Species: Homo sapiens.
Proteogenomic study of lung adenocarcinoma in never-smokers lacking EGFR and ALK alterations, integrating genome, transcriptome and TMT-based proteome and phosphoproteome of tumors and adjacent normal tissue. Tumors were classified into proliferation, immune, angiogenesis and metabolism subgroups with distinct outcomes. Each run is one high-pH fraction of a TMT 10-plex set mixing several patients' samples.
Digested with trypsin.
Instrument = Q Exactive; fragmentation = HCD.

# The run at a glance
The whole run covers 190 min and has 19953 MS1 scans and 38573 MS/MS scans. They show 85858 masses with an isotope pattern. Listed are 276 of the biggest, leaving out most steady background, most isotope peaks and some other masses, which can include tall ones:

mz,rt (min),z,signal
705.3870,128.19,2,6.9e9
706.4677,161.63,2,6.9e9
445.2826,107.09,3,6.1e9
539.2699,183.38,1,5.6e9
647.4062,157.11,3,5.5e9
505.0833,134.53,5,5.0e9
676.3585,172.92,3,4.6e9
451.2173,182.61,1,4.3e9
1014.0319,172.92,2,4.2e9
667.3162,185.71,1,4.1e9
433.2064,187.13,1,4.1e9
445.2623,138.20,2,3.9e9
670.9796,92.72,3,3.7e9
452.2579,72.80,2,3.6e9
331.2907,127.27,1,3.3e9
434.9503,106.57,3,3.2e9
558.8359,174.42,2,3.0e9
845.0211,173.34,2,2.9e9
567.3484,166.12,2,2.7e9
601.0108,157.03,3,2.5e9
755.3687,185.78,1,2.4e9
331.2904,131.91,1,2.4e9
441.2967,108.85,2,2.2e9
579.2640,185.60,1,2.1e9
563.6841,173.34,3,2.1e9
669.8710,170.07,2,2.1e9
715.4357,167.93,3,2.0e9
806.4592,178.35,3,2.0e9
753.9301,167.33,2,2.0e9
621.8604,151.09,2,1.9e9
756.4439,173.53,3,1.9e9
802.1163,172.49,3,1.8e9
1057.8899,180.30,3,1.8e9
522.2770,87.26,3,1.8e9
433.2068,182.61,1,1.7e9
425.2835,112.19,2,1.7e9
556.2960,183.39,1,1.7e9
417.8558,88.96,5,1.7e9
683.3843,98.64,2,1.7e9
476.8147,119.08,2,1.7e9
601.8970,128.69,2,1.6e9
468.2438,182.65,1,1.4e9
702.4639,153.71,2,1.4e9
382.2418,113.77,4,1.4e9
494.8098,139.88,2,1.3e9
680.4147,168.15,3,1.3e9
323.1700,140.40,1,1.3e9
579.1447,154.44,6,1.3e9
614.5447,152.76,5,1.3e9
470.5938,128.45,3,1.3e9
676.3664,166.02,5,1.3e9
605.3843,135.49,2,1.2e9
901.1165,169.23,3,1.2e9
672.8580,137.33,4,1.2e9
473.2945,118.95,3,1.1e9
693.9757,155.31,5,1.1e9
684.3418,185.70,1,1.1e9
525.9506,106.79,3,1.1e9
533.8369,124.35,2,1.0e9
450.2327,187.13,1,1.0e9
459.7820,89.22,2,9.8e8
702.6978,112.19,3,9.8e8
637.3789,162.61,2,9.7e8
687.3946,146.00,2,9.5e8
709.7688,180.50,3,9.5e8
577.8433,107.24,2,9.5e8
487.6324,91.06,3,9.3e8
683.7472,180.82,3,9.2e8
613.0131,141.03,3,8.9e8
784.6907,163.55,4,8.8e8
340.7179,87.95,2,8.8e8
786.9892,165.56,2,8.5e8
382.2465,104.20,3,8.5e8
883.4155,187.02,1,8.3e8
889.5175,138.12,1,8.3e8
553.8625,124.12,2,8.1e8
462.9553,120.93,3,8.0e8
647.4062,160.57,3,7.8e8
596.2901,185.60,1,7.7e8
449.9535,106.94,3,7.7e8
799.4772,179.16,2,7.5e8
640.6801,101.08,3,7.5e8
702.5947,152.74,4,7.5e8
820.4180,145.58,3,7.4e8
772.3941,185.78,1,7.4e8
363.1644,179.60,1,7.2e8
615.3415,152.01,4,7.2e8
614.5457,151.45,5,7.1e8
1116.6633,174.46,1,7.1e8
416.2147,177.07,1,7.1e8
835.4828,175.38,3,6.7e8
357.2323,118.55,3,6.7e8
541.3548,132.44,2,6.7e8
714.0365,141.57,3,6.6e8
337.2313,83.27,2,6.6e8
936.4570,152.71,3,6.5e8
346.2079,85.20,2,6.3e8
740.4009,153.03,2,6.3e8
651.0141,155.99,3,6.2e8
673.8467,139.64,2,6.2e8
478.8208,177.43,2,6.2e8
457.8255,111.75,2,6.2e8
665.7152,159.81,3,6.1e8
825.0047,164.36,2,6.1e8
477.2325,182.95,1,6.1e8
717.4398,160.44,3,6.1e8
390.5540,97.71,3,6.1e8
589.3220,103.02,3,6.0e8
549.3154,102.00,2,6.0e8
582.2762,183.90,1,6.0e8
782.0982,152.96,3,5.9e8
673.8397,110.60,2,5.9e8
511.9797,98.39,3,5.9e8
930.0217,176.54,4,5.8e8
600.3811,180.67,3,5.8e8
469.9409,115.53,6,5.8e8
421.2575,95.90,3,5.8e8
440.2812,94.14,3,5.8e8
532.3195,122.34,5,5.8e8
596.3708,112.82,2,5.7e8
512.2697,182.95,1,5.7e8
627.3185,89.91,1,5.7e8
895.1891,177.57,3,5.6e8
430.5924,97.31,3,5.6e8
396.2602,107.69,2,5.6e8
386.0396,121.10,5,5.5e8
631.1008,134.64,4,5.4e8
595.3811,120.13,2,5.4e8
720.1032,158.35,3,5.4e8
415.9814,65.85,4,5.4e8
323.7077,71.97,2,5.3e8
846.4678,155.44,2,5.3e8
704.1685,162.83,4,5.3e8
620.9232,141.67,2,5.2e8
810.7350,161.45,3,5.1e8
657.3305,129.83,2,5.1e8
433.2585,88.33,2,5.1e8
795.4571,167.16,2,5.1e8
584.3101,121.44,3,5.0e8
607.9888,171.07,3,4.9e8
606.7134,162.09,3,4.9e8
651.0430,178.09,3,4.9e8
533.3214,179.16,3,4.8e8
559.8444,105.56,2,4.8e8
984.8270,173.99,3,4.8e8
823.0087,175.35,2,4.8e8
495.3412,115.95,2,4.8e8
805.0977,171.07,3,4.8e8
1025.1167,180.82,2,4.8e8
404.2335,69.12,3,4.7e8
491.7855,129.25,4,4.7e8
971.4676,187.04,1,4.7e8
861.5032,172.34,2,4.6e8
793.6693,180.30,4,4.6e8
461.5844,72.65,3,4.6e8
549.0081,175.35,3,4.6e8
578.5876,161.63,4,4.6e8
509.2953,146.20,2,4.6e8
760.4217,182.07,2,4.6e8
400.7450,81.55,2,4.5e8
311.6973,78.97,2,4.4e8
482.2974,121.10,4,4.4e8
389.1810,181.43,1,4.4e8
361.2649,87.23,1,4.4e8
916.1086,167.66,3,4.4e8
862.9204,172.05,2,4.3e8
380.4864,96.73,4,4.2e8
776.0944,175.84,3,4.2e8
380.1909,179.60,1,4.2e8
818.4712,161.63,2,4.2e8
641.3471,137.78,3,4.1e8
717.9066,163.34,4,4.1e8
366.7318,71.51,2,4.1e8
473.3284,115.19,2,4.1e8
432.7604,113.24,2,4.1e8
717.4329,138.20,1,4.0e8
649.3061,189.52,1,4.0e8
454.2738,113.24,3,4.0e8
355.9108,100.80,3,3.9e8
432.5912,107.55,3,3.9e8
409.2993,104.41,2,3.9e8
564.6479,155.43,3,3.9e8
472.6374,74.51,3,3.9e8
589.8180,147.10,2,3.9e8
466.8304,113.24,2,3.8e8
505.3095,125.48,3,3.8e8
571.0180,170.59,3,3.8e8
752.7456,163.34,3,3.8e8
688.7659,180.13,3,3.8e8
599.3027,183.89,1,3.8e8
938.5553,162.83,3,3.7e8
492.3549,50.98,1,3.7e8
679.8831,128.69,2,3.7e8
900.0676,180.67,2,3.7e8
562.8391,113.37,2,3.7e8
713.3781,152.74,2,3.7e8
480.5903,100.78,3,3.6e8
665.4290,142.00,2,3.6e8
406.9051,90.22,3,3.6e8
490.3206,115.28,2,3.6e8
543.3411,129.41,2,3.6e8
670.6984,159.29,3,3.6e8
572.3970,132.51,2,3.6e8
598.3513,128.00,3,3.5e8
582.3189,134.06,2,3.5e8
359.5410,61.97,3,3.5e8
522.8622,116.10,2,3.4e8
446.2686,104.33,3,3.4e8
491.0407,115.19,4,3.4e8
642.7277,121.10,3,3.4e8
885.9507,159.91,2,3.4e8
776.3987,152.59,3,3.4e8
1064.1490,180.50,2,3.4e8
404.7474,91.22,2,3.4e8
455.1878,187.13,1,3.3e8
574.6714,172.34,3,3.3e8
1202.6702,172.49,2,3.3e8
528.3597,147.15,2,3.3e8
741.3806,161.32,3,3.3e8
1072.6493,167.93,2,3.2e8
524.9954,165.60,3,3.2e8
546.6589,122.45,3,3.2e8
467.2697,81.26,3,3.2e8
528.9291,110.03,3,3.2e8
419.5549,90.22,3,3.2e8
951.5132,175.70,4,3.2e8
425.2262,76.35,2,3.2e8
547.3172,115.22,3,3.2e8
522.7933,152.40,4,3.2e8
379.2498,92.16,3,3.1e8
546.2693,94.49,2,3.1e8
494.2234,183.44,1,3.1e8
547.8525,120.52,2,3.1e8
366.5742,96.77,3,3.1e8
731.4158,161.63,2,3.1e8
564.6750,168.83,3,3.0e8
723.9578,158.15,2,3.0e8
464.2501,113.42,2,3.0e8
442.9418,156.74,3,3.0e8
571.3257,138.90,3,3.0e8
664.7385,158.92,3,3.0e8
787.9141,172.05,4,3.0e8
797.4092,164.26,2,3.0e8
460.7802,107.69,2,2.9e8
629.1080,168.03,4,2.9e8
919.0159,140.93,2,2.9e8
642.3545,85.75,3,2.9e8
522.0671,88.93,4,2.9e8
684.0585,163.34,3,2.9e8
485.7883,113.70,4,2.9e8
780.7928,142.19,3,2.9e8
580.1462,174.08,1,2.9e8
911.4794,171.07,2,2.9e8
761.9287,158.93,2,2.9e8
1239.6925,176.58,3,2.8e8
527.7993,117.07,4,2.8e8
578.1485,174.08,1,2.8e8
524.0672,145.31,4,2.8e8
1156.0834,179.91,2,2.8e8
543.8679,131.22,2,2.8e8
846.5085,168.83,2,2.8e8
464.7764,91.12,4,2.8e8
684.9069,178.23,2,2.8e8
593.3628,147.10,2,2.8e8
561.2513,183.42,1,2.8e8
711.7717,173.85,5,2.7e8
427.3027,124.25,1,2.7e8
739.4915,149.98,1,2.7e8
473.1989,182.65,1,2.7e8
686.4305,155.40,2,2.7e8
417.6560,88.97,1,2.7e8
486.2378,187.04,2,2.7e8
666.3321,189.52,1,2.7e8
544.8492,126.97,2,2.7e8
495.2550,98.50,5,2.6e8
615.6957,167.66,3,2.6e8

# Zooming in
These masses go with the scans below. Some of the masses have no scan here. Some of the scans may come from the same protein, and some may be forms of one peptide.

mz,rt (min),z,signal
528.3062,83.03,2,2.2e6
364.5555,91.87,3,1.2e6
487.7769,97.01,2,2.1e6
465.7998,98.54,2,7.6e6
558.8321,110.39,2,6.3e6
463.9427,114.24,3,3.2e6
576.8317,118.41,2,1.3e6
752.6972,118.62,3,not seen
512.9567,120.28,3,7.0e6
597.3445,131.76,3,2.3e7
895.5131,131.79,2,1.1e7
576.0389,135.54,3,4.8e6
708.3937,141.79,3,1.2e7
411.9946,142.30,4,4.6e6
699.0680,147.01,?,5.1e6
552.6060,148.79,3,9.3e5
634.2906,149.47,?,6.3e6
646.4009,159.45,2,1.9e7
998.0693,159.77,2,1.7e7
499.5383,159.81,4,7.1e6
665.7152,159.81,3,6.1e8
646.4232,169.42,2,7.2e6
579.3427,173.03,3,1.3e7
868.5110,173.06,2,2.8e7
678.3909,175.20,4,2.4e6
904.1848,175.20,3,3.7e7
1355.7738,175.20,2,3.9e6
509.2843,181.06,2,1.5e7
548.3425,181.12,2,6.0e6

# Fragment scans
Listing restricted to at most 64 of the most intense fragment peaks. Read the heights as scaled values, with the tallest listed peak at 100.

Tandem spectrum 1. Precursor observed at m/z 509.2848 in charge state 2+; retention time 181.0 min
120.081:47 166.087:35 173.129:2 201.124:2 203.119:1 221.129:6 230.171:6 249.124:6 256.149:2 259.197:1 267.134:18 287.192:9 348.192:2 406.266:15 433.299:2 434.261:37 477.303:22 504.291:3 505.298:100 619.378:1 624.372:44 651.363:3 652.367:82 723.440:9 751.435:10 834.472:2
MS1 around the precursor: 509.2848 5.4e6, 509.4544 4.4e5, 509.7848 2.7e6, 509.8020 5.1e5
Best candidate: [+229.1629]-GFAFVTF
Reliability: firm, 99%
Fragment assignments:
- 120.081: imm(F)
- 166.087: y1
- 173.129: internal-VT-28
- 201.124: internal-VT
- 230.171: whole tag
- 249.124: y2-18
- 259.197: a1
- 267.134: y2
- 287.192: b1
- 348.192: y3-18
- 406.266: a2
- 434.261: b2
- 477.303: a3
- 505.298: b3
- 624.372: a4
- 652.367: b4
- 723.440: a5
- 751.435: b5
- 834.472: b6-18

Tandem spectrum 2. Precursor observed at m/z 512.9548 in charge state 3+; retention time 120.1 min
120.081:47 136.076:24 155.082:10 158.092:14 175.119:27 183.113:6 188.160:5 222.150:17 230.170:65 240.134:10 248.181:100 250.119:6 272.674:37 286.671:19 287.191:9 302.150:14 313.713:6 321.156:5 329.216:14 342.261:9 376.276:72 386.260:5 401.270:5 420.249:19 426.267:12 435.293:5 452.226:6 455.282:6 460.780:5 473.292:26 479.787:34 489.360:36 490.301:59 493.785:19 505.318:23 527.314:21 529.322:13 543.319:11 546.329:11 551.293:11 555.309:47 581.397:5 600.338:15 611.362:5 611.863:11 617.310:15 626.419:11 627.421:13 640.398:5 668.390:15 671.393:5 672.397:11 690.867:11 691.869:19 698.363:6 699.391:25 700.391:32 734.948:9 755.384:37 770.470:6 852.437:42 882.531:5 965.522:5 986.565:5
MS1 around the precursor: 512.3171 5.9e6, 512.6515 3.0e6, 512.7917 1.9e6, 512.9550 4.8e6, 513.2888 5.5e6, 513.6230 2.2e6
Best candidate: [+229.1629]-GRELPGFVNYR
Reliability: firm, 99%
Fragment assignments:
- 120.081: imm(F)
- 136.076: imm(Y)
- 158.092: y1-17
- 175.119: y1
- 222.150: b2^2+
- 230.170: whole tag
- 286.671: b3^2+
- 287.191: b1
- 302.150: internal-PGF
- 321.156: y2-17
- 420.249: b6^2+
- 426.267: b2-17
- 452.226: y3
- 493.785: b7^2+
- 543.319: b8^2+
- 551.293: y4
- 555.309: b3-17
- 600.338: b9^2+
- 668.390: b4-17
- 698.363: y5
- 755.384: y6
- 852.437: y7
- 965.522: y8
- 986.565: b7

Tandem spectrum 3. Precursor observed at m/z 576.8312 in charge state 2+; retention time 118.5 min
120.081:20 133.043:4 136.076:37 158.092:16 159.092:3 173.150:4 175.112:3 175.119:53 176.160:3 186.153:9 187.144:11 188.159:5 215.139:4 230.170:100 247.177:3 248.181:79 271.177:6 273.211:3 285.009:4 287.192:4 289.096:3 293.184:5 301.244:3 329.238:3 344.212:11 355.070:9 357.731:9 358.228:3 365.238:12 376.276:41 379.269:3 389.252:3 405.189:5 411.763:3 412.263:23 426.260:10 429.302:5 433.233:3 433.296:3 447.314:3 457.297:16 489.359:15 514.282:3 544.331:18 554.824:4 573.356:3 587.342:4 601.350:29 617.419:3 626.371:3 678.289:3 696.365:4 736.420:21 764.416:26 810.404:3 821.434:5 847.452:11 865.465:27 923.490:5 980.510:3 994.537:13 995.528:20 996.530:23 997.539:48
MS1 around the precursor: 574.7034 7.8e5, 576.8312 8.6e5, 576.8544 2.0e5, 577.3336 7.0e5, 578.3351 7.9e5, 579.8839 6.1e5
Best candidate: [+229.1629]-GGISGYTLR
Reliability: firm, 99%
Fragment assignments:
- 136.076: imm(Y)
- 158.092: y1-17
- 175.119: y1
- 230.170: whole tag
- 271.177: y2-17
- 287.192: b1
- 344.212: b2
- 389.252: y3
- 429.302: a3
- 457.297: b3
- 544.331: b4
- 573.356: a5
- 601.350: b5
- 696.365: y6
- 736.420: a6
- 764.416: b6
- 847.452: b7-18
- 865.465: b7

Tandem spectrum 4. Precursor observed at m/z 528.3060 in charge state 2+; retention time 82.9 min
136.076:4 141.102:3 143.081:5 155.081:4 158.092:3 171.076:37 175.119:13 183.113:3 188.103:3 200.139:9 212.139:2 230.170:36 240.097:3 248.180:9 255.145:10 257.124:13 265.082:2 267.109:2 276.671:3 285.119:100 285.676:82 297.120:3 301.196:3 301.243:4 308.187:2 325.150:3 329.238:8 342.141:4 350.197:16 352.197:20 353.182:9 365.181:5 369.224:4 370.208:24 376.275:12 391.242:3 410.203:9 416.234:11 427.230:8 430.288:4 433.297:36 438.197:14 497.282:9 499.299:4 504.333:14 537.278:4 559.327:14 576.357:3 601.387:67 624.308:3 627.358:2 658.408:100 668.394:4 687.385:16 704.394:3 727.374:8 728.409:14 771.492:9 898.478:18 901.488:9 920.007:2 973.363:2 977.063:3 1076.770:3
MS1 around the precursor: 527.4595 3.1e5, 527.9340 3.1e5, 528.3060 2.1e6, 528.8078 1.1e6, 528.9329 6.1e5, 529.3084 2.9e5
Best candidate: [+229.1629]-VTEQPPR
Reliability: good, 90%
Fragment assignments:
- 158.092: y1-17
- 175.119: y1
- 230.170: whole tag
- 255.145: y2-17
- 301.243: a1
- 329.238: b1
- 352.197: y3-17
- 369.224: y3
- 430.288: b2
- 497.282: y4
- 559.327: b3
- 687.385: b4
- 727.374: y6

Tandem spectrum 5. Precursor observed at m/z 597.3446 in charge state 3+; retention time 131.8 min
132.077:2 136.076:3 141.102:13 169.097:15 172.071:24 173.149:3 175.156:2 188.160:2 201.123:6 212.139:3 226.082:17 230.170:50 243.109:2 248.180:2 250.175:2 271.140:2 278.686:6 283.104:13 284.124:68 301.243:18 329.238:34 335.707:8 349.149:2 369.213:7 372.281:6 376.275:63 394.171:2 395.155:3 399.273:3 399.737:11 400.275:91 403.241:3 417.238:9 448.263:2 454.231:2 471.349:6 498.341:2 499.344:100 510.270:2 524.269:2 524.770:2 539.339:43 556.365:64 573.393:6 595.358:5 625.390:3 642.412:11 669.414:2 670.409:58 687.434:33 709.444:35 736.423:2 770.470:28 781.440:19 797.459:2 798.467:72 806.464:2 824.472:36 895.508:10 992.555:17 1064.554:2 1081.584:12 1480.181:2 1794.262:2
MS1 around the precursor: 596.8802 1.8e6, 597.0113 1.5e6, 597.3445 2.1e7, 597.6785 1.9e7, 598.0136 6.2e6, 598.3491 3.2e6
Best candidate: [+229.1629]-VAVGNQPADIGYK[+229.1629]
Reliability: firm, 99%
Fragment assignments:
- 136.076: imm(Y)
- 141.102: internal-PA-28
- 169.097: internal-PA
- 172.071: internal-GN
- 230.170: whole tag
- 243.109: internal-NQ
- 271.140: internal-VGN
- 284.124: internal-PAD
- 301.243: a1
- 329.238: b1
- 372.281: a2
- 376.275: y1
- 400.275: b2
- 454.231: internal-PADIG
- 471.349: a3
- 499.344: b3
- 539.339: y2
- 556.365: b4
- 642.412: a5
- 670.409: b5
- 709.444: y4
- 770.470: a6
- 781.440: b6-17
- 798.467: b6
- 806.464: y5-18
- 824.472: y5
- 895.508: precursor^2+
- 992.555: y7
- 1064.554: b9-17
- 1081.584: b9

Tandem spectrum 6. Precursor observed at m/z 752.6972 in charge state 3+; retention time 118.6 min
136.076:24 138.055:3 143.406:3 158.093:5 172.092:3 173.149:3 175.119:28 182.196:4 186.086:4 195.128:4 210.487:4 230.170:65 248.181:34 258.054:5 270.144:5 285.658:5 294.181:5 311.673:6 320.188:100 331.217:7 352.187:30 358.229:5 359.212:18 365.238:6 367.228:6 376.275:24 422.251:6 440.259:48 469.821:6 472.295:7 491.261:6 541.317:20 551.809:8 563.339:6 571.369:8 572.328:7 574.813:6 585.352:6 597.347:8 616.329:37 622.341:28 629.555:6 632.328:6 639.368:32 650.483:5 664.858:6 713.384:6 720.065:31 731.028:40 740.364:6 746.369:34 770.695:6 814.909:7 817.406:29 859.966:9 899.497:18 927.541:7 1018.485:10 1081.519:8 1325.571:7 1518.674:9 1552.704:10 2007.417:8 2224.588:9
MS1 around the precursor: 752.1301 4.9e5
Best candidate: [+229.1629]-EIC[+57.0215]NAYTELNDPM[+15.9949]RQR isolated at M+1
Reliability: good, 90%
Alternative assignments: [+229.1629]-EIC[+57.0215]NAYTELNDP[+15.9949]MRQR isolated at M+1 (speculative, 5%)
Fragment assignments for the leading candidate:
- 136.076: imm(Y)
- 158.093: y1-17
- 175.119: y1
- 230.170: whole tag
- 320.188: y5-64^2+
- 331.217: a1
- 352.187: y5^2+
- 359.212: b1
- 472.295: b2
- 632.328: b3
- 639.368: y5-64
- 731.028: precursor-64^3+
- 746.369: b4
- 817.406: b5
- 1081.519: b7
- 1552.704: b11

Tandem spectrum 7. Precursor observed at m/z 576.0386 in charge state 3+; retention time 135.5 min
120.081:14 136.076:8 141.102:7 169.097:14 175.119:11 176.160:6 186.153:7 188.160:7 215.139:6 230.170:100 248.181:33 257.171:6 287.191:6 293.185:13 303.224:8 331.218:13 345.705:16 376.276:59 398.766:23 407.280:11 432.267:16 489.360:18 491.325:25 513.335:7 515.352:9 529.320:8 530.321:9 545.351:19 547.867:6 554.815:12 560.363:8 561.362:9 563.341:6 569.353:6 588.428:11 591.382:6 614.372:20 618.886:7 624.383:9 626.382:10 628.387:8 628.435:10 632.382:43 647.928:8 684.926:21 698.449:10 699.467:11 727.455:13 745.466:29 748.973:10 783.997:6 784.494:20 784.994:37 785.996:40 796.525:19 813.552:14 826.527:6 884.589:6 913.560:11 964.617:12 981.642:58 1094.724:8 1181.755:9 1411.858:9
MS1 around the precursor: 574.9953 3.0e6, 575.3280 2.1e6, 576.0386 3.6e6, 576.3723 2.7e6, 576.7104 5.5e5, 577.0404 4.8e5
Best candidate: [+229.1629]-TTLSLPAPAIRK[+229.1629]
Reliability: firm, 99%
Fragment assignments:
- 141.102: internal-PA-28
- 169.097: internal-PA
- 215.139: internal-TL
- 230.170: whole tag
- 303.224: a1
- 331.218: b1
- 376.276: y1
- 398.766: y5-17^2+
- 407.280: y5^2+
- 432.267: b2
- 491.325: y7^2+
- 515.352: y2-17
- 545.351: b3
- 547.867: y8^2+
- 591.382: y9^2+
- 614.372: b4-18
- 628.435: y3-17
- 632.382: b4
- 647.928: y10^2+
- 698.449: y11^2+
- 699.467: y4-17
- 727.455: b5-18
- 745.466: b5
- 796.525: y5-17
- 813.552: y5
- 884.589: y6
- 913.560: b7
- 964.617: y7-17
- 981.642: y7
- 1094.724: y8
- 1181.755: y9

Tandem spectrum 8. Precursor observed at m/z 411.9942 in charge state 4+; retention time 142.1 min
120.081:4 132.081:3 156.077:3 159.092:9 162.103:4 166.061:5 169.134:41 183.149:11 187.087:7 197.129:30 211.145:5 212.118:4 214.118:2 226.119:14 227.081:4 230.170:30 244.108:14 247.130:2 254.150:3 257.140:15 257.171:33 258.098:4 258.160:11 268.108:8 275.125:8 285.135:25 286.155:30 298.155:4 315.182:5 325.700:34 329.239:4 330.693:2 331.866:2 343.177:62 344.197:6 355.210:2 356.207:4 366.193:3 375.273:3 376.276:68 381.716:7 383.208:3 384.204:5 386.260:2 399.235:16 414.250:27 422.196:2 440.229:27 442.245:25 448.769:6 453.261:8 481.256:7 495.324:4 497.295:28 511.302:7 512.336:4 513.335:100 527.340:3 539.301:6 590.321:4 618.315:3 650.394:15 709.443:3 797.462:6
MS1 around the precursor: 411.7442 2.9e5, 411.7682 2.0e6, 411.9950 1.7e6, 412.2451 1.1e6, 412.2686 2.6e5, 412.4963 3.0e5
Best candidate: VWGVPIPVFHHK[+229.1629]
Reliability: firm, 99%
Fragment assignments:
- 120.081: imm(F)
- 159.092: imm(W)
- 169.134: internal-VP-28
- 183.149: internal-PI-28
- 197.129: internal-VP
- 211.145: internal-PI
- 230.170: whole tag
- 244.108: internal-WG
- 247.130: internal-HH-28
- 254.150: internal-GVP
- 257.140: internal-FH-28
- 257.171: y2^2+
- 258.160: a2
- 275.125: internal-HH
- 285.135: internal-FH
- 286.155: b2
- 315.182: a3
- 325.700: y3^2+
- 331.866: y6^3+
- 343.177: b3
- 344.197: internal-PVF
- 376.276: y1
- 384.204: internal-VFH
- 399.235: y4^2+
- 414.250: a4
- 422.196: internal-FHH
- 440.229: internal-WGVP
- 442.245: b4
- 448.769: y5^2+
- 481.256: internal-PVFH
- 495.324: y2-18
- 497.295: y6^2+
- 511.302: a5
- 513.335: y2
- 539.301: b5
- 618.315: internal-PVFHH
- 650.394: y3
- 797.462: y4

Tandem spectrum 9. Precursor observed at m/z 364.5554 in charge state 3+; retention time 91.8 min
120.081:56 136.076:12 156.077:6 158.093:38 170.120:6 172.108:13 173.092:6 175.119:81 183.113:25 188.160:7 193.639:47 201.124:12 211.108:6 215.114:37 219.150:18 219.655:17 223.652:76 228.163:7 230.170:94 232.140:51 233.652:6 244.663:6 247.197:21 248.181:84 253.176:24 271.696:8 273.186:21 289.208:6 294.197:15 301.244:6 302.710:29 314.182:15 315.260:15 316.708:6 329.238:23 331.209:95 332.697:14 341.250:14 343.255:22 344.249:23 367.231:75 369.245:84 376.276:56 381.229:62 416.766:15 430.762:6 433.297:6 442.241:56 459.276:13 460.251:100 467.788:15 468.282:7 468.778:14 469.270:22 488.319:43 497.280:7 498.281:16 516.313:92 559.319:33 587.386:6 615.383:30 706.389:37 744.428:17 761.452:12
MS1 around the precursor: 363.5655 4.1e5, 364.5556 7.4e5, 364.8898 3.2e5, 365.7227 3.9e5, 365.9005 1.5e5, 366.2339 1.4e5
Best candidate: [+229.1629]-RFVEVGR
Reliability: firm, 99%
Fragment assignments:
- 120.081: imm(F)
- 158.093: y1-17
- 175.119: y1
- 193.639: b1^2+
- 215.114: y2-17
- 230.170: whole tag
- 232.140: y2
- 314.182: y3-17
- 316.708: b3^2+
- 331.209: y3
- 381.229: b4^2+
- 430.762: b5^2+
- 442.241: y4-18
- 459.276: b6^2+
- 460.251: y4
- 516.313: b2-17
- 559.319: y5
- 615.383: b3-17
- 706.389: y6
- 744.428: b4-17
- 761.452: b4

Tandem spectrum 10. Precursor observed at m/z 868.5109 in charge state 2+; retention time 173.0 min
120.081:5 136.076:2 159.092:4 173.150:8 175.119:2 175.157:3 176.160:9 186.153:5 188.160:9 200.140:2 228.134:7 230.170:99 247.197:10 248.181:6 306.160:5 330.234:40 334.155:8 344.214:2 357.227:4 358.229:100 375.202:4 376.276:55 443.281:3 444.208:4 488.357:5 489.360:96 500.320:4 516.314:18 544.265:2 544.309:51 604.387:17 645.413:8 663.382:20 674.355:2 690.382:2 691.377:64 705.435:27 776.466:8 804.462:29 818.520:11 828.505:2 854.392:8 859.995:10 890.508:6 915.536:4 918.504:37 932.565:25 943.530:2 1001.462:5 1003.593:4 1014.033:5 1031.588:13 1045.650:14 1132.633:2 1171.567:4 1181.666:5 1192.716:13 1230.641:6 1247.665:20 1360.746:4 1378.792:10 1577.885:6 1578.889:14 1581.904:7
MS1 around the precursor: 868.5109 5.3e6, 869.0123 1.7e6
Best candidate: [+229.1629]-QWFINITDIK[+229.1629]
Reliability: firm, 99%
Fragment assignments:
- 120.081: imm(F)
- 159.092: imm(W)
- 200.140: internal-IN-28
- 228.134: internal-IN
- 230.170: whole tag
- 306.160: internal-WF-28
- 330.234: a1
- 334.155: internal-WF
- 358.229: b1
- 375.202: internal-FIN
- 376.276: y1
- 444.208: internal-NITD
- 489.360: y2
- 516.314: a2
- 544.309: b2
- 604.387: y3
- 663.382: a3
- 674.355: b3-17
- 691.377: b3
- 705.435: y4
- 776.466: a4
- 804.462: b4
- 818.520: y5
- 859.995: precursor-17^2+
- 890.508: a5
- 915.536: y6-17
- 918.504: b5
- 932.565: y6
- 1003.593: a6
- 1031.588: b6
- 1045.650: y7
- 1132.633: b7
- 1192.716: y8
- 1230.641: b8-17
- 1247.665: b8
- 1360.746: b9
- 1378.792: y9

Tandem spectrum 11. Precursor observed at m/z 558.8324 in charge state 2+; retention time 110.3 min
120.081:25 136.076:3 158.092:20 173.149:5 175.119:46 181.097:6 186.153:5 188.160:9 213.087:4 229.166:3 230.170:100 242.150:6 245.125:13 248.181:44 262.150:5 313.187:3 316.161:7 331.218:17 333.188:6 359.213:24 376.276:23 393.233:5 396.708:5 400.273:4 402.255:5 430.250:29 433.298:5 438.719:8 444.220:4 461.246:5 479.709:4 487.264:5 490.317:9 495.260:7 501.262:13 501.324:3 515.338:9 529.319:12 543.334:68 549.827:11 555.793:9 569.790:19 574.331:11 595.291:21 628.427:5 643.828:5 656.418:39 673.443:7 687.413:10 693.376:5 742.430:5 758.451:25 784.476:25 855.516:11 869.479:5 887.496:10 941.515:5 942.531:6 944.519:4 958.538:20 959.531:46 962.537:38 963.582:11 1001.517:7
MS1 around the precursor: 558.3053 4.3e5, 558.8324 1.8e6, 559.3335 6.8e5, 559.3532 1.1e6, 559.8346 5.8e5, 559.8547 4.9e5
Best candidate: [+229.1629]-EALLQASR
Reliability: firm, 99%
Fragment assignments:
- 158.092: y1-17
- 175.119: y1
- 230.170: whole tag
- 242.150: internal-LQ
- 245.125: y2-17
- 262.150: y2
- 313.187: internal-LQA
- 316.161: y3-17
- 331.218: a1
- 333.188: y3
- 359.213: b1
- 402.255: a2
- 430.250: b2
- 444.220: y4-17
- 461.246: y4
- 515.338: a3
- 543.334: b3
- 549.827: precursor-18^2+
- 574.331: y5
- 628.427: a4
- 656.418: b4
- 687.413: y6
- 758.451: y7
- 784.476: b5
- 855.516: b6

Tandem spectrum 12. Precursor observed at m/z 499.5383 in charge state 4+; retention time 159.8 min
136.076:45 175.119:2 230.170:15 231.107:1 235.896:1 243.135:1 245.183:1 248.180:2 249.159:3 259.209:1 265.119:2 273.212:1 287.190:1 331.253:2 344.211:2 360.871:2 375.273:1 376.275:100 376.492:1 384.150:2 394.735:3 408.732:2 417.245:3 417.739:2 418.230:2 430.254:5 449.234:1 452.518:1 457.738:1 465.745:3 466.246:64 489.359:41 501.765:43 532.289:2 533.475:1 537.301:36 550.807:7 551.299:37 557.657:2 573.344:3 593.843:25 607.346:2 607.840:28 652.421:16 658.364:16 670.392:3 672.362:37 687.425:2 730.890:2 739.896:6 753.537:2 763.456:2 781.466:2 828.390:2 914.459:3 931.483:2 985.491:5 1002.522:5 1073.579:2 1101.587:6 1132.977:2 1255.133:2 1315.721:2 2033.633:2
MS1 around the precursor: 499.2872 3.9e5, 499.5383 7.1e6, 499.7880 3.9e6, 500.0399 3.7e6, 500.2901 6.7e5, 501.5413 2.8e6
Best candidate: [+229.1629]-GMLREDAVLEYLK[+229.1629]
Reliability: firm, 99%
Fragment assignments:
- 136.076: imm(Y)
- 230.170: whole tag
- 243.135: internal-LE
- 245.183: y2^2+
- 287.190: b1
- 344.211: b4^2+
- 376.275: y1
- 408.732: b5^2+
- 418.230: b2
- 457.738: b6-17^2+
- 466.246: b6^2+
- 489.359: y2
- 501.765: b7^2+
- 551.299: b8^2+
- 607.840: b9^2+
- 652.421: y3
- 670.392: b4-17
- 672.362: b10^2+
- 763.456: y4-18
- 781.466: y4
- 914.459: b6-17
- 931.483: b6
- 985.491: b7-17
- 1002.522: b7
- 1101.587: b8

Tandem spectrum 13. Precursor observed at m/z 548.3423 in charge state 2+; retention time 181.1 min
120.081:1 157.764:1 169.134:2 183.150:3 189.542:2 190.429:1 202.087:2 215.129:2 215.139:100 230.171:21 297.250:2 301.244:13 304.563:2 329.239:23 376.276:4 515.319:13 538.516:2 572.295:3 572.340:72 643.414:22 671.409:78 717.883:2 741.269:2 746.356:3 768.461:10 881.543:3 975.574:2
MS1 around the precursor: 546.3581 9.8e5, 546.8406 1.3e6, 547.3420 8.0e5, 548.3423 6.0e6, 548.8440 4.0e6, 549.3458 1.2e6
Best candidate: [+229.1629]-VWGVPIPV
Reliability: firm, 99%
Fragment assignments:
- 215.139: y2
- 230.171: whole tag
- 301.244: a1
- 329.239: b1
- 515.319: b2
- 572.340: b3
- 643.414: a4
- 671.409: b4
- 768.461: b5
- 881.543: b6

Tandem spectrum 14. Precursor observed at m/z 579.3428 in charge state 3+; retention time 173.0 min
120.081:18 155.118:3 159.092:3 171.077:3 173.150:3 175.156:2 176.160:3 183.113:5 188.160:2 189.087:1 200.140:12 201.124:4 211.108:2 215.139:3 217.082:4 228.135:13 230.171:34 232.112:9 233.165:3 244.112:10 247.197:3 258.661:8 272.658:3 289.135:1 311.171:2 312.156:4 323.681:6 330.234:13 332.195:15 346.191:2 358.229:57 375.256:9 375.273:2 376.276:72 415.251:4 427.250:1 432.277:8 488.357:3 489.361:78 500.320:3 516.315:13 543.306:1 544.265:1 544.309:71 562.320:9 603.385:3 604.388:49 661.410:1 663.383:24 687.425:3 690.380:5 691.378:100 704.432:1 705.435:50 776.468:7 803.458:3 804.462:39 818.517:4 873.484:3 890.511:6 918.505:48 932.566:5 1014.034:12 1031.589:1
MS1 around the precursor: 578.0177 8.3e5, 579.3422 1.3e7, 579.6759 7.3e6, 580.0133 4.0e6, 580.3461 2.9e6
The same neutral mass as scan 10, in a different charge state and at about the same time. Recurring here: scan 10's b5, b6, y1, y2, y3, y4, y5 and y6.
Best candidate: [+229.1629]-QWFINITDIK[+229.1629]
Reliability: firm, 99%
Fragment assignments:
- 120.081: imm(F)
- 159.092: imm(W)
- 189.087: internal-TD-28
- 200.140: internal-IN-28
- 215.139: internal-IT
- 217.082: internal-TD
- 228.135: internal-IN
- 230.171: whole tag
- 330.234: a1
- 358.229: b1
- 376.276: y1
- 489.361: y2
- 516.315: a2
- 544.309: b2
- 604.388: y3
- 663.383: a3
- 687.425: y4-18
- 691.378: b3
- 705.435: y4
- 776.468: a4
- 804.462: b4
- 818.517: y5
- 890.511: a5
- 918.505: b5
- 932.566: y6
- 1031.589: b6

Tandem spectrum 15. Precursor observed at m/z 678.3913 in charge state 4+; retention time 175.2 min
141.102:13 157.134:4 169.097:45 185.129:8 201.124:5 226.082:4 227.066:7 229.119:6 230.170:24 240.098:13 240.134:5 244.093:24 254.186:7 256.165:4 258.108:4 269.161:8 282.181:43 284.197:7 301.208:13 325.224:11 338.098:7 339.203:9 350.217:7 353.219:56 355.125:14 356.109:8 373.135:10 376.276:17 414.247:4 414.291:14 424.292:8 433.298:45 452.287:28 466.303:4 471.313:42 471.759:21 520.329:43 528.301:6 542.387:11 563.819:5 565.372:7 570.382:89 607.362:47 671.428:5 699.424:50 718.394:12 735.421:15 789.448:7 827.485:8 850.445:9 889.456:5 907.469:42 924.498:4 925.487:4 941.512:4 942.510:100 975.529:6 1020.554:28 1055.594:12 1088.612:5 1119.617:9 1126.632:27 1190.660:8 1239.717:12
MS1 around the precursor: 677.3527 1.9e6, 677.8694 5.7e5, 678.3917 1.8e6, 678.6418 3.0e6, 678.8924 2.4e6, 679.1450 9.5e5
Best candidate: [+229.1629]-ALGVEQDLALPAIAVIGDQSSGK[+229.1629]
Reliability: firm, 99%
Fragment assignments:
- 141.102: internal-PA-28
- 157.134: internal-LA-28
- 169.097: internal-PA
- 185.129: internal-LA
- 201.124: internal-VE-28
- 229.119: internal-VE
- 230.170: whole tag
- 240.098: internal-EQ-18
- 244.093: internal-QD
- 256.165: internal-AIA
- 258.108: internal-EQ
- 282.181: internal-ALP
- 284.197: internal-IAV
- 301.208: b1
- 353.219: internal-ALPA
- 355.125: internal-EQD-18
- 373.135: internal-EQD
- 376.276: y1
- 414.291: b2
- 433.298: y2
- 452.287: internal-PAIAV
- 471.313: b3
- 520.329: y3
- 542.387: a4
- 565.372: internal-PAIAVI
- 570.382: b4
- 607.362: y4
- 671.428: a5
- 699.424: b5
- 718.394: y5-17
- 735.421: y5
- 827.485: b6
- 850.445: y6
- 889.456: y7-18
- 907.469: y7
- 924.498: b7-18
- 925.487: b7-17
- 942.510: b7
- 1020.554: y8
- 1055.594: b8
- 1119.617: y9
- 1126.632: b9
- 1190.660: y10
- 1239.717: b10

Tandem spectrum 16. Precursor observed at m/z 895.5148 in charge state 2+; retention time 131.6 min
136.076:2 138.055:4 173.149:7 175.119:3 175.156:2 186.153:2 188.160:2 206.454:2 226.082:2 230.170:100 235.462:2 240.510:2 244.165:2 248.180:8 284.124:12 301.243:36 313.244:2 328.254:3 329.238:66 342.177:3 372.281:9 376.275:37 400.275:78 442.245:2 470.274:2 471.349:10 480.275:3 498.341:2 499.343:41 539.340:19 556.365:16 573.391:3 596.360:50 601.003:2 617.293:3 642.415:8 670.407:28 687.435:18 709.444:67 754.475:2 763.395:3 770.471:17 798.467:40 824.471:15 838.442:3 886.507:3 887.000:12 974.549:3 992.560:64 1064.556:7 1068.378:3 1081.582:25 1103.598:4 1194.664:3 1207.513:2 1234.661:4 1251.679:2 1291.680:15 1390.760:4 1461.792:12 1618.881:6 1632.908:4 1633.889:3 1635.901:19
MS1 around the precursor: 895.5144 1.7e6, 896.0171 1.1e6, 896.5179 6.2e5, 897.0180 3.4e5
The same neutral mass as scan 5, in a different charge state and at about the same time. Shared peaks include that scan's b5, b6, b9, y1, y2, y4, y5 and y7.
Best candidate: [+229.1629]-VAVGNQPADIGYK[+229.1629]
Reliability: firm, 99%
Fragment assignments:
- 136.076: imm(Y)
- 230.170: whole tag
- 284.124: internal-PAD
- 301.243: a1
- 329.238: b1
- 342.177: internal-AVGN
- 372.281: a2
- 376.275: y1
- 400.275: b2
- 471.349: a3
- 499.343: b3
- 539.340: y2
- 556.365: b4
- 596.360: y3
- 617.293: internal-PADIGY
- 642.415: a5
- 670.407: b5
- 709.444: y4
- 770.471: a6
- 798.467: b6
- 824.471: y5
- 886.507: precursor-18^2+
- 887.000: precursor-17^2+
- 974.549: y7-18
- 992.560: y7
- 1064.556: b9-17
- 1081.582: b9
- 1103.598: y8-17
- 1194.664: b10
- 1234.661: y9
- 1251.679: b11
- 1291.680: y10
- 1390.760: y11
- 1461.792: y12

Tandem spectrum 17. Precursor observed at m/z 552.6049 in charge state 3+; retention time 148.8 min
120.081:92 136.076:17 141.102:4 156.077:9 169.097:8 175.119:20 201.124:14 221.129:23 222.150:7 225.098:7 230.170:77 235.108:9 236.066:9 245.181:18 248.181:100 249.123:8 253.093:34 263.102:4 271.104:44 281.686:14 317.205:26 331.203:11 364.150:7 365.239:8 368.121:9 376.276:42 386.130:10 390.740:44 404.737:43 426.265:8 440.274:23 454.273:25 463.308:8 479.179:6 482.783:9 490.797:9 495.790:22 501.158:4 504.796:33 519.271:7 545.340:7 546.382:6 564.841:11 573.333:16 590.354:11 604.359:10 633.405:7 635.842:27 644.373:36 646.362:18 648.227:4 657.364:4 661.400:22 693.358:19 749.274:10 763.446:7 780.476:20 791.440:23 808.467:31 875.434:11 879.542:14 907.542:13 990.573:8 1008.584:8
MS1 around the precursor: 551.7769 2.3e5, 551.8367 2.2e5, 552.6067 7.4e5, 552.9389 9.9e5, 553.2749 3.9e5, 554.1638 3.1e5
Best candidate: [+229.1629]-RGFAFVTFDDHD
Reliability: firm, 99%
Fragment assignments:
- 120.081: imm(F)
- 201.124: internal-VT
- 221.129: internal-TF-28
- 222.150: b2^2+
- 230.170: whole tag
- 235.108: internal-FD-28
- 249.123: internal-TF
- 253.093: y2-18
- 263.102: internal-FD
- 271.104: y2
- 331.203: b4^2+
- 364.150: internal-TFD
- 368.121: y3-18
- 386.130: y3
- 404.737: b5^2+
- 426.265: b2-17
- 454.273: b6^2+
- 479.179: internal-TFDD
- 495.790: b7-18^2+
- 501.158: y4
- 504.796: b7^2+
- 573.333: b3-17
- 633.405: a4
- 635.842: b9^2+
- 644.373: b4-17
- 648.227: y5
- 661.400: b4
- 693.358: b10^2+
- 749.274: y6
- 780.476: a5
- 791.440: b5-17
- 808.467: b5
- 879.542: a6
- 907.542: b6
- 990.573: b7-18
- 1008.584: b7

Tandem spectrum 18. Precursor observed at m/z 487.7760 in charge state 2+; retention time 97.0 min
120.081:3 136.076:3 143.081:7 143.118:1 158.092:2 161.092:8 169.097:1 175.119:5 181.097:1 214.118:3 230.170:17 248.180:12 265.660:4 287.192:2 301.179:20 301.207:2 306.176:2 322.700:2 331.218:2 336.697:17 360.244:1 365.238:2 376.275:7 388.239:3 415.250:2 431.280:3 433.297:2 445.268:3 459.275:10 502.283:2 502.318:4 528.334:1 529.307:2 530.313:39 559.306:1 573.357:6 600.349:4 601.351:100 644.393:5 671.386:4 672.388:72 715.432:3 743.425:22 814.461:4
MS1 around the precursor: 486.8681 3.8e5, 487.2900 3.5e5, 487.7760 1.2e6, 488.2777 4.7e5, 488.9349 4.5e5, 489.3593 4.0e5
Best candidate: [+229.1629]-GTAAAAAAAA
Reliability: firm, 99%
Fragment assignments:
- 143.081: y2-18
- 161.092: y2
- 214.118: y3-18
- 230.170: whole tag
- 287.192: b1
- 360.244: a2
- 388.239: b2
- 431.280: a3
- 459.275: b3
- 502.318: a4
- 530.313: b4
- 573.357: a5
- 601.351: b5
- 644.393: a6
- 672.388: b6
- 715.432: a7
- 743.425: b7
- 814.461: b8

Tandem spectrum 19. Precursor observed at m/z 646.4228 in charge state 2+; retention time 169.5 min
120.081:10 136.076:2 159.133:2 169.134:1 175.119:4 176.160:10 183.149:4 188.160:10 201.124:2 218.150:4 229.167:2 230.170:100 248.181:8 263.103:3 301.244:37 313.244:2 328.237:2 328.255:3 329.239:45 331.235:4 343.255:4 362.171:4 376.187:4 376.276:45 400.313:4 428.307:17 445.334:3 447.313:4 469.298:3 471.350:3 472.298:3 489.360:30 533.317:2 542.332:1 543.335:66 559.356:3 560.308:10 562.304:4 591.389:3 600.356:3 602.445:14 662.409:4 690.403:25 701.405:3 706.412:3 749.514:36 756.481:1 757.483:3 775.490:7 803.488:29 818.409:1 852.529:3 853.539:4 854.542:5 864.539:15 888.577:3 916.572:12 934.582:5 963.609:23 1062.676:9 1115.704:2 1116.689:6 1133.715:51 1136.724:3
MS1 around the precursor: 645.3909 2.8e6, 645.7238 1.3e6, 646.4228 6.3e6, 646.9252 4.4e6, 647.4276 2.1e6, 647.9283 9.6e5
Best candidate: [+229.1629]-VVDFLLK[+229.1629]
Reliability: firm, 99%
Fragment assignments:
- 120.081: imm(F)
- 230.170: whole tag
- 263.103: internal-DF
- 301.244: a1
- 329.239: b1
- 362.171: internal-VDF
- 376.187: internal-DFL
- 376.276: y1
- 400.313: a2
- 428.307: b2
- 471.350: y2-18
- 489.360: y2
- 543.335: b3
- 602.445: y3
- 662.409: a4
- 690.403: b4
- 749.514: y4
- 775.490: a5
- 803.488: b5
- 864.539: y5
- 888.577: a6
- 916.572: b6
- 963.609: y6

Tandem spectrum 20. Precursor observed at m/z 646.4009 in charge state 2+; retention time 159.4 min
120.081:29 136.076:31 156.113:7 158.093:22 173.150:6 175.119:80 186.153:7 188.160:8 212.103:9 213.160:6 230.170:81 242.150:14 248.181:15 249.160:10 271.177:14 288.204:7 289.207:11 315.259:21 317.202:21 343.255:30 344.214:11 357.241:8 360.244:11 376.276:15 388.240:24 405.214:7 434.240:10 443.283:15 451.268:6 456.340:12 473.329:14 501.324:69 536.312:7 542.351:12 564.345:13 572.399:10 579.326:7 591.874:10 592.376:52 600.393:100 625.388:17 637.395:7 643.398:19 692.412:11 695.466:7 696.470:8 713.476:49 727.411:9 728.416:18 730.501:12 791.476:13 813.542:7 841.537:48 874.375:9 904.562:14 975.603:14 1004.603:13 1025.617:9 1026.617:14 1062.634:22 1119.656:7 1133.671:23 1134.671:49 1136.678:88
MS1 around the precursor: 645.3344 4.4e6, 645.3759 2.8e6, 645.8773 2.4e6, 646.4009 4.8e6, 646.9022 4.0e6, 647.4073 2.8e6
Best candidate: [+229.1629]-SALVLQYLR
Reliability: firm, 99%
Fragment assignments:
- 136.076: imm(Y)
- 158.093: y1-17
- 175.119: y1
- 213.160: internal-LV
- 230.170: whole tag
- 242.150: internal-LQ
- 271.177: y2-17
- 288.204: y2
- 289.207: a1
- 317.202: b1
- 360.244: a2
- 388.240: b2
- 405.214: internal-LQY
- 434.240: y3-17
- 451.268: y3
- 473.329: a3
- 501.324: b3
- 572.399: a4
- 579.326: y4
- 600.393: b4
- 637.395: precursor-18^2+
- 692.412: y5
- 695.466: b5-18
- 713.476: b5
- 791.476: y6
- 813.542: a6
- 841.537: b6
- 904.562: y7
- 975.603: y8
- 1004.603: b7

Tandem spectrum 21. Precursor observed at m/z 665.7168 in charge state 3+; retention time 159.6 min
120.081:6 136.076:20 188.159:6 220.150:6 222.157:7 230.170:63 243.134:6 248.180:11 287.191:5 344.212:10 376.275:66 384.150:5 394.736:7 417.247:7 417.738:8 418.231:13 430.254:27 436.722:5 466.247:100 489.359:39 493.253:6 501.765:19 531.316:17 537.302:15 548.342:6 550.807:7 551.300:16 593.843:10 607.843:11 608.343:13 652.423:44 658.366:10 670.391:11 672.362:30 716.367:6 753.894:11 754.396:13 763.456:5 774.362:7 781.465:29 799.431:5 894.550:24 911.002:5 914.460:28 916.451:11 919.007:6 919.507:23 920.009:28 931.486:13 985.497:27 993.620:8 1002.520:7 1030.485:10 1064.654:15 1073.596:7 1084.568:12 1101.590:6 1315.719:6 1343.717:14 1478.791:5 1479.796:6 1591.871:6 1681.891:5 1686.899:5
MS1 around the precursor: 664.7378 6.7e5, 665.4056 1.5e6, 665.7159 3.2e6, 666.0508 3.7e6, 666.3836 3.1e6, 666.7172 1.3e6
The same neutral mass as scan 12, in a different charge state and at about the same time. Shared peaks include that scan's b8, b8^2+, b9^2+, b10^2+, y1, y2, y3 and y4.
Best candidate: [+229.1629]-GMLREDAVLEYLK[+229.1629]
Reliability: firm, 99%
Fragment assignments:
- 136.076: imm(Y)
- 230.170: whole tag
- 243.134: internal-LE
- 287.191: b1
- 344.212: b4^2+
- 376.275: y1
- 418.231: b2
- 466.247: b6^2+
- 489.359: y2
- 493.253: b7-17^2+
- 501.765: b7^2+
- 531.316: b3
- 551.300: b8^2+
- 607.843: b9^2+
- 608.343: b9^2+ isotope
- 652.423: y3
- 670.391: b4-17
- 672.362: b10^2+
- 753.894: b11^2+
- 754.396: b11^2+ isotope
- 763.456: y4-18
- 781.465: y4
- 799.431: b5-17
- 894.550: y5
- 914.460: b6-17
- 931.486: b6
- 985.497: b7-17
- 993.620: y6
- 1002.520: b7
- 1064.654: y7
- 1073.596: a8
- 1084.568: b8-17
- 1101.590: b8
- 1315.719: a10
- 1343.717: b10

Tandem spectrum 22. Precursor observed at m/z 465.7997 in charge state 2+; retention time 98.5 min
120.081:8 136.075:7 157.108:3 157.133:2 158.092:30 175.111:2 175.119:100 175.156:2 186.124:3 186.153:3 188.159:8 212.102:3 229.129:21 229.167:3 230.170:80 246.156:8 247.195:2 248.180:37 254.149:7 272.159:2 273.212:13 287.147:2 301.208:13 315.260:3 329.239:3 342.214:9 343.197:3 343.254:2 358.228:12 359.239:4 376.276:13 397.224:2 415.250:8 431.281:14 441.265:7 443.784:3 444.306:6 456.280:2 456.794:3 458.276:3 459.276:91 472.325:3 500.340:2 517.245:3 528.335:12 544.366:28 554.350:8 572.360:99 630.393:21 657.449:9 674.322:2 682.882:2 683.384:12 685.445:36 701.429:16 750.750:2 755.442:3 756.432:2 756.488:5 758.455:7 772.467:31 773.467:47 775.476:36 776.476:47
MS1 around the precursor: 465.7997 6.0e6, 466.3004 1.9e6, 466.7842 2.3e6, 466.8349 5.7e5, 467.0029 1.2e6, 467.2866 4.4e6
Best candidate: [+229.1629]-AGTIIAR
Reliability: firm, 99%
Fragment assignments:
- 157.108: y1-18
- 158.092: y1-17
- 175.119: y1
- 229.129: y2-17
- 230.170: whole tag
- 246.156: y2
- 254.149: internal-GTI-18
- 272.159: internal-GTI
- 273.212: a1
- 301.208: b1
- 342.214: y3-17
- 358.228: b2
- 359.239: y3
- 431.281: a3
- 441.265: b3-18
- 456.794: precursor-18^2+
- 459.276: b3
- 472.325: y4
- 544.366: a4
- 554.350: b4-18
- 572.360: b4
- 630.393: y6
- 657.449: a5
- 685.445: b5
- 756.488: b6

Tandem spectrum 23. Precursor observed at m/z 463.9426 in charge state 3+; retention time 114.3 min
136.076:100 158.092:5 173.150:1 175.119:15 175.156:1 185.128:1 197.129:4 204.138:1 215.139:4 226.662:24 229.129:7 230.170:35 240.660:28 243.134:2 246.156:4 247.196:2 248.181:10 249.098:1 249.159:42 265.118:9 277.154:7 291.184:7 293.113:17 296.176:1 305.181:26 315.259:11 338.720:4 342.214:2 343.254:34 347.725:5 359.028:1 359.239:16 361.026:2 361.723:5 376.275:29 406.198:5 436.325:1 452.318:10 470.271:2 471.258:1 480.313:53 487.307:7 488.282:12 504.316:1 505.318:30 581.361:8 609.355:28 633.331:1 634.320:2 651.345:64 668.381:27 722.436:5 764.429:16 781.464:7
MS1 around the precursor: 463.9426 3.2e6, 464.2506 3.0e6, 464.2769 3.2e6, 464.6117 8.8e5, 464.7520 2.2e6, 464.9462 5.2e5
Best candidate: [+229.1629]-LHELYEK[+229.1629]
Reliability: firm, 99%
Fragment assignments:
- 136.076: imm(Y)
- 215.139: internal-EL-28
- 230.170: whole tag
- 240.660: b2^2+
- 243.134: internal-EL
- 249.159: internal-LY-28
- 265.118: internal-YE-28
- 277.154: internal-LY
- 293.113: internal-YE
- 296.176: b3-18^2+
- 305.181: b3^2+
- 315.259: a1
- 343.254: b1
- 361.723: b4^2+
- 376.275: y1
- 406.198: internal-ELY
- 452.318: a2
- 480.313: b2
- 487.307: y2-18
- 505.318: y2
- 581.361: a3
- 609.355: b3
- 668.381: y3
- 722.436: b4
- 781.464: y4

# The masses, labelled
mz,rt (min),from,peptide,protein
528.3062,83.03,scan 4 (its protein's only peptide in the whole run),[+229.1629]-VTEQPPR,UGGT2 (rests on one peptide)
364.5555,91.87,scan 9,[+229.1629]-RFVEVGR,RPL14
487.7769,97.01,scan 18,[+229.1629]-GTAAAAAAAA,RPL14 (or a close relative)
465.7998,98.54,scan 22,[+229.1629]-AGTIIAR,PNPLA6
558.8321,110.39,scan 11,[+229.1629]-EALLQASR,MSN
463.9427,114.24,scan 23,[+229.1629]-LHELYEK[+229.1629],PNPLA6
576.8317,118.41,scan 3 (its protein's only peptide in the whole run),[+229.1629]-GGISGYTLR,F11 (rests on one peptide)
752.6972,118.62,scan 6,[+229.1629]-EIC[+57.0215]NAYTELNDPM[+15.9949]RQR isolated at M+1 (site uncertain),KARS1
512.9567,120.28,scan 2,[+229.1629]-GRELPGFVNYR,MX1
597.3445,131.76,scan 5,[+229.1629]-VAVGNQPADIGYK[+229.1629],MX1
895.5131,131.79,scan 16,[+229.1629]-VAVGNQPADIGYK[+229.1629],MX1
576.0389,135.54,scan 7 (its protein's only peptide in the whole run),[+229.1629]-TTLSLPAPAIRK[+229.1629],PLPP3 (rests on one peptide)
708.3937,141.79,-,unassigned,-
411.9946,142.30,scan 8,VWGVPIPVFHHK[+229.1629],IARS2
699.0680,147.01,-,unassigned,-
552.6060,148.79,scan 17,[+229.1629]-RGFAFVTFDDHD,HNRNPA1 (or a close relative)
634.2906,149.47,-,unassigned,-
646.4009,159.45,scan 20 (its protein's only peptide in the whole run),[+229.1629]-SALVLQYLR,F9 (rests on one peptide)
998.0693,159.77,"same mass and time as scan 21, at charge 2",[+229.1629]-GMLREDAVLEYLK[+229.1629],MSN
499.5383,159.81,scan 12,[+229.1629]-GMLREDAVLEYLK[+229.1629],MSN
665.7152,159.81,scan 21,[+229.1629]-GMLREDAVLEYLK[+229.1629],MSN
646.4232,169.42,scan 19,[+229.1629]-VVDFLLK[+229.1629],LPCAT1
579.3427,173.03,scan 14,[+229.1629]-QWFINITDIK[+229.1629],IARS2
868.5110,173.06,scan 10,[+229.1629]-QWFINITDIK[+229.1629],IARS2
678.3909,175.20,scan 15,[+229.1629]-ALGVEQDLALPAIAVIGDQSSGK[+229.1629],MX1 (or a close relative)
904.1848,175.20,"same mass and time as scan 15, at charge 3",[+229.1629]-ALGVEQDLALPAIAVIGDQSSGK[+229.1629],MX1 (or a close relative)
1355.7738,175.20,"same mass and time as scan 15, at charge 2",[+229.1629]-ALGVEQDLALPAIAVIGDQSSGK[+229.1629],MX1 (or a close relative)
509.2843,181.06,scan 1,[+229.1629]-GFAFVTF,HNRNPA1 (or a close relative)
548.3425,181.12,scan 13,[+229.1629]-VWGVPIPV,IARS2

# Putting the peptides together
- Scans 1 and 17: 2 peptides of Heterogeneous nuclear ribonucleoprotein A1 (HNRNPA1, P09651). These scans cover residues 146-157 of its 372 residues. Each could also come from a close relative.
- Scans 2, 5, 15 and 16: 3 peptides of Interferon-induced GTP-binding protein Mx1 (MX1, P20591). These scans cover residues 61-83, 185-197 and 442-452 of its 662 residues. 1 of the peptides could also come from a close relative.
- Scans 8, 10, 13 and 14: 3 peptides of Isoleucine--tRNA ligase, mitochondrial (IARS2, Q9NSE4). These scans cover residues 480-489 and 527-538 of its 1012 residues.
- Scans 9 and 18: 2 peptides of Large ribosomal subunit protein eL14 (RPL14, P50914). These scans cover residues 5-11 and 148-157 of its 215 residues. 1 of the peptides could also come from a close relative.
- Scans 11, 12 and 21: 2 peptides of Moesin (MSN, P26038). These scans cover residues 181-193 and 401-408 of its 577 residues.
- Scans 22 and 23: 2 peptides of Patatin-like phospholipase domain-containing protein 6 (PNPLA6, Q8IY17). These scans cover residues 535-541 and 949-955 of its 1375 residues.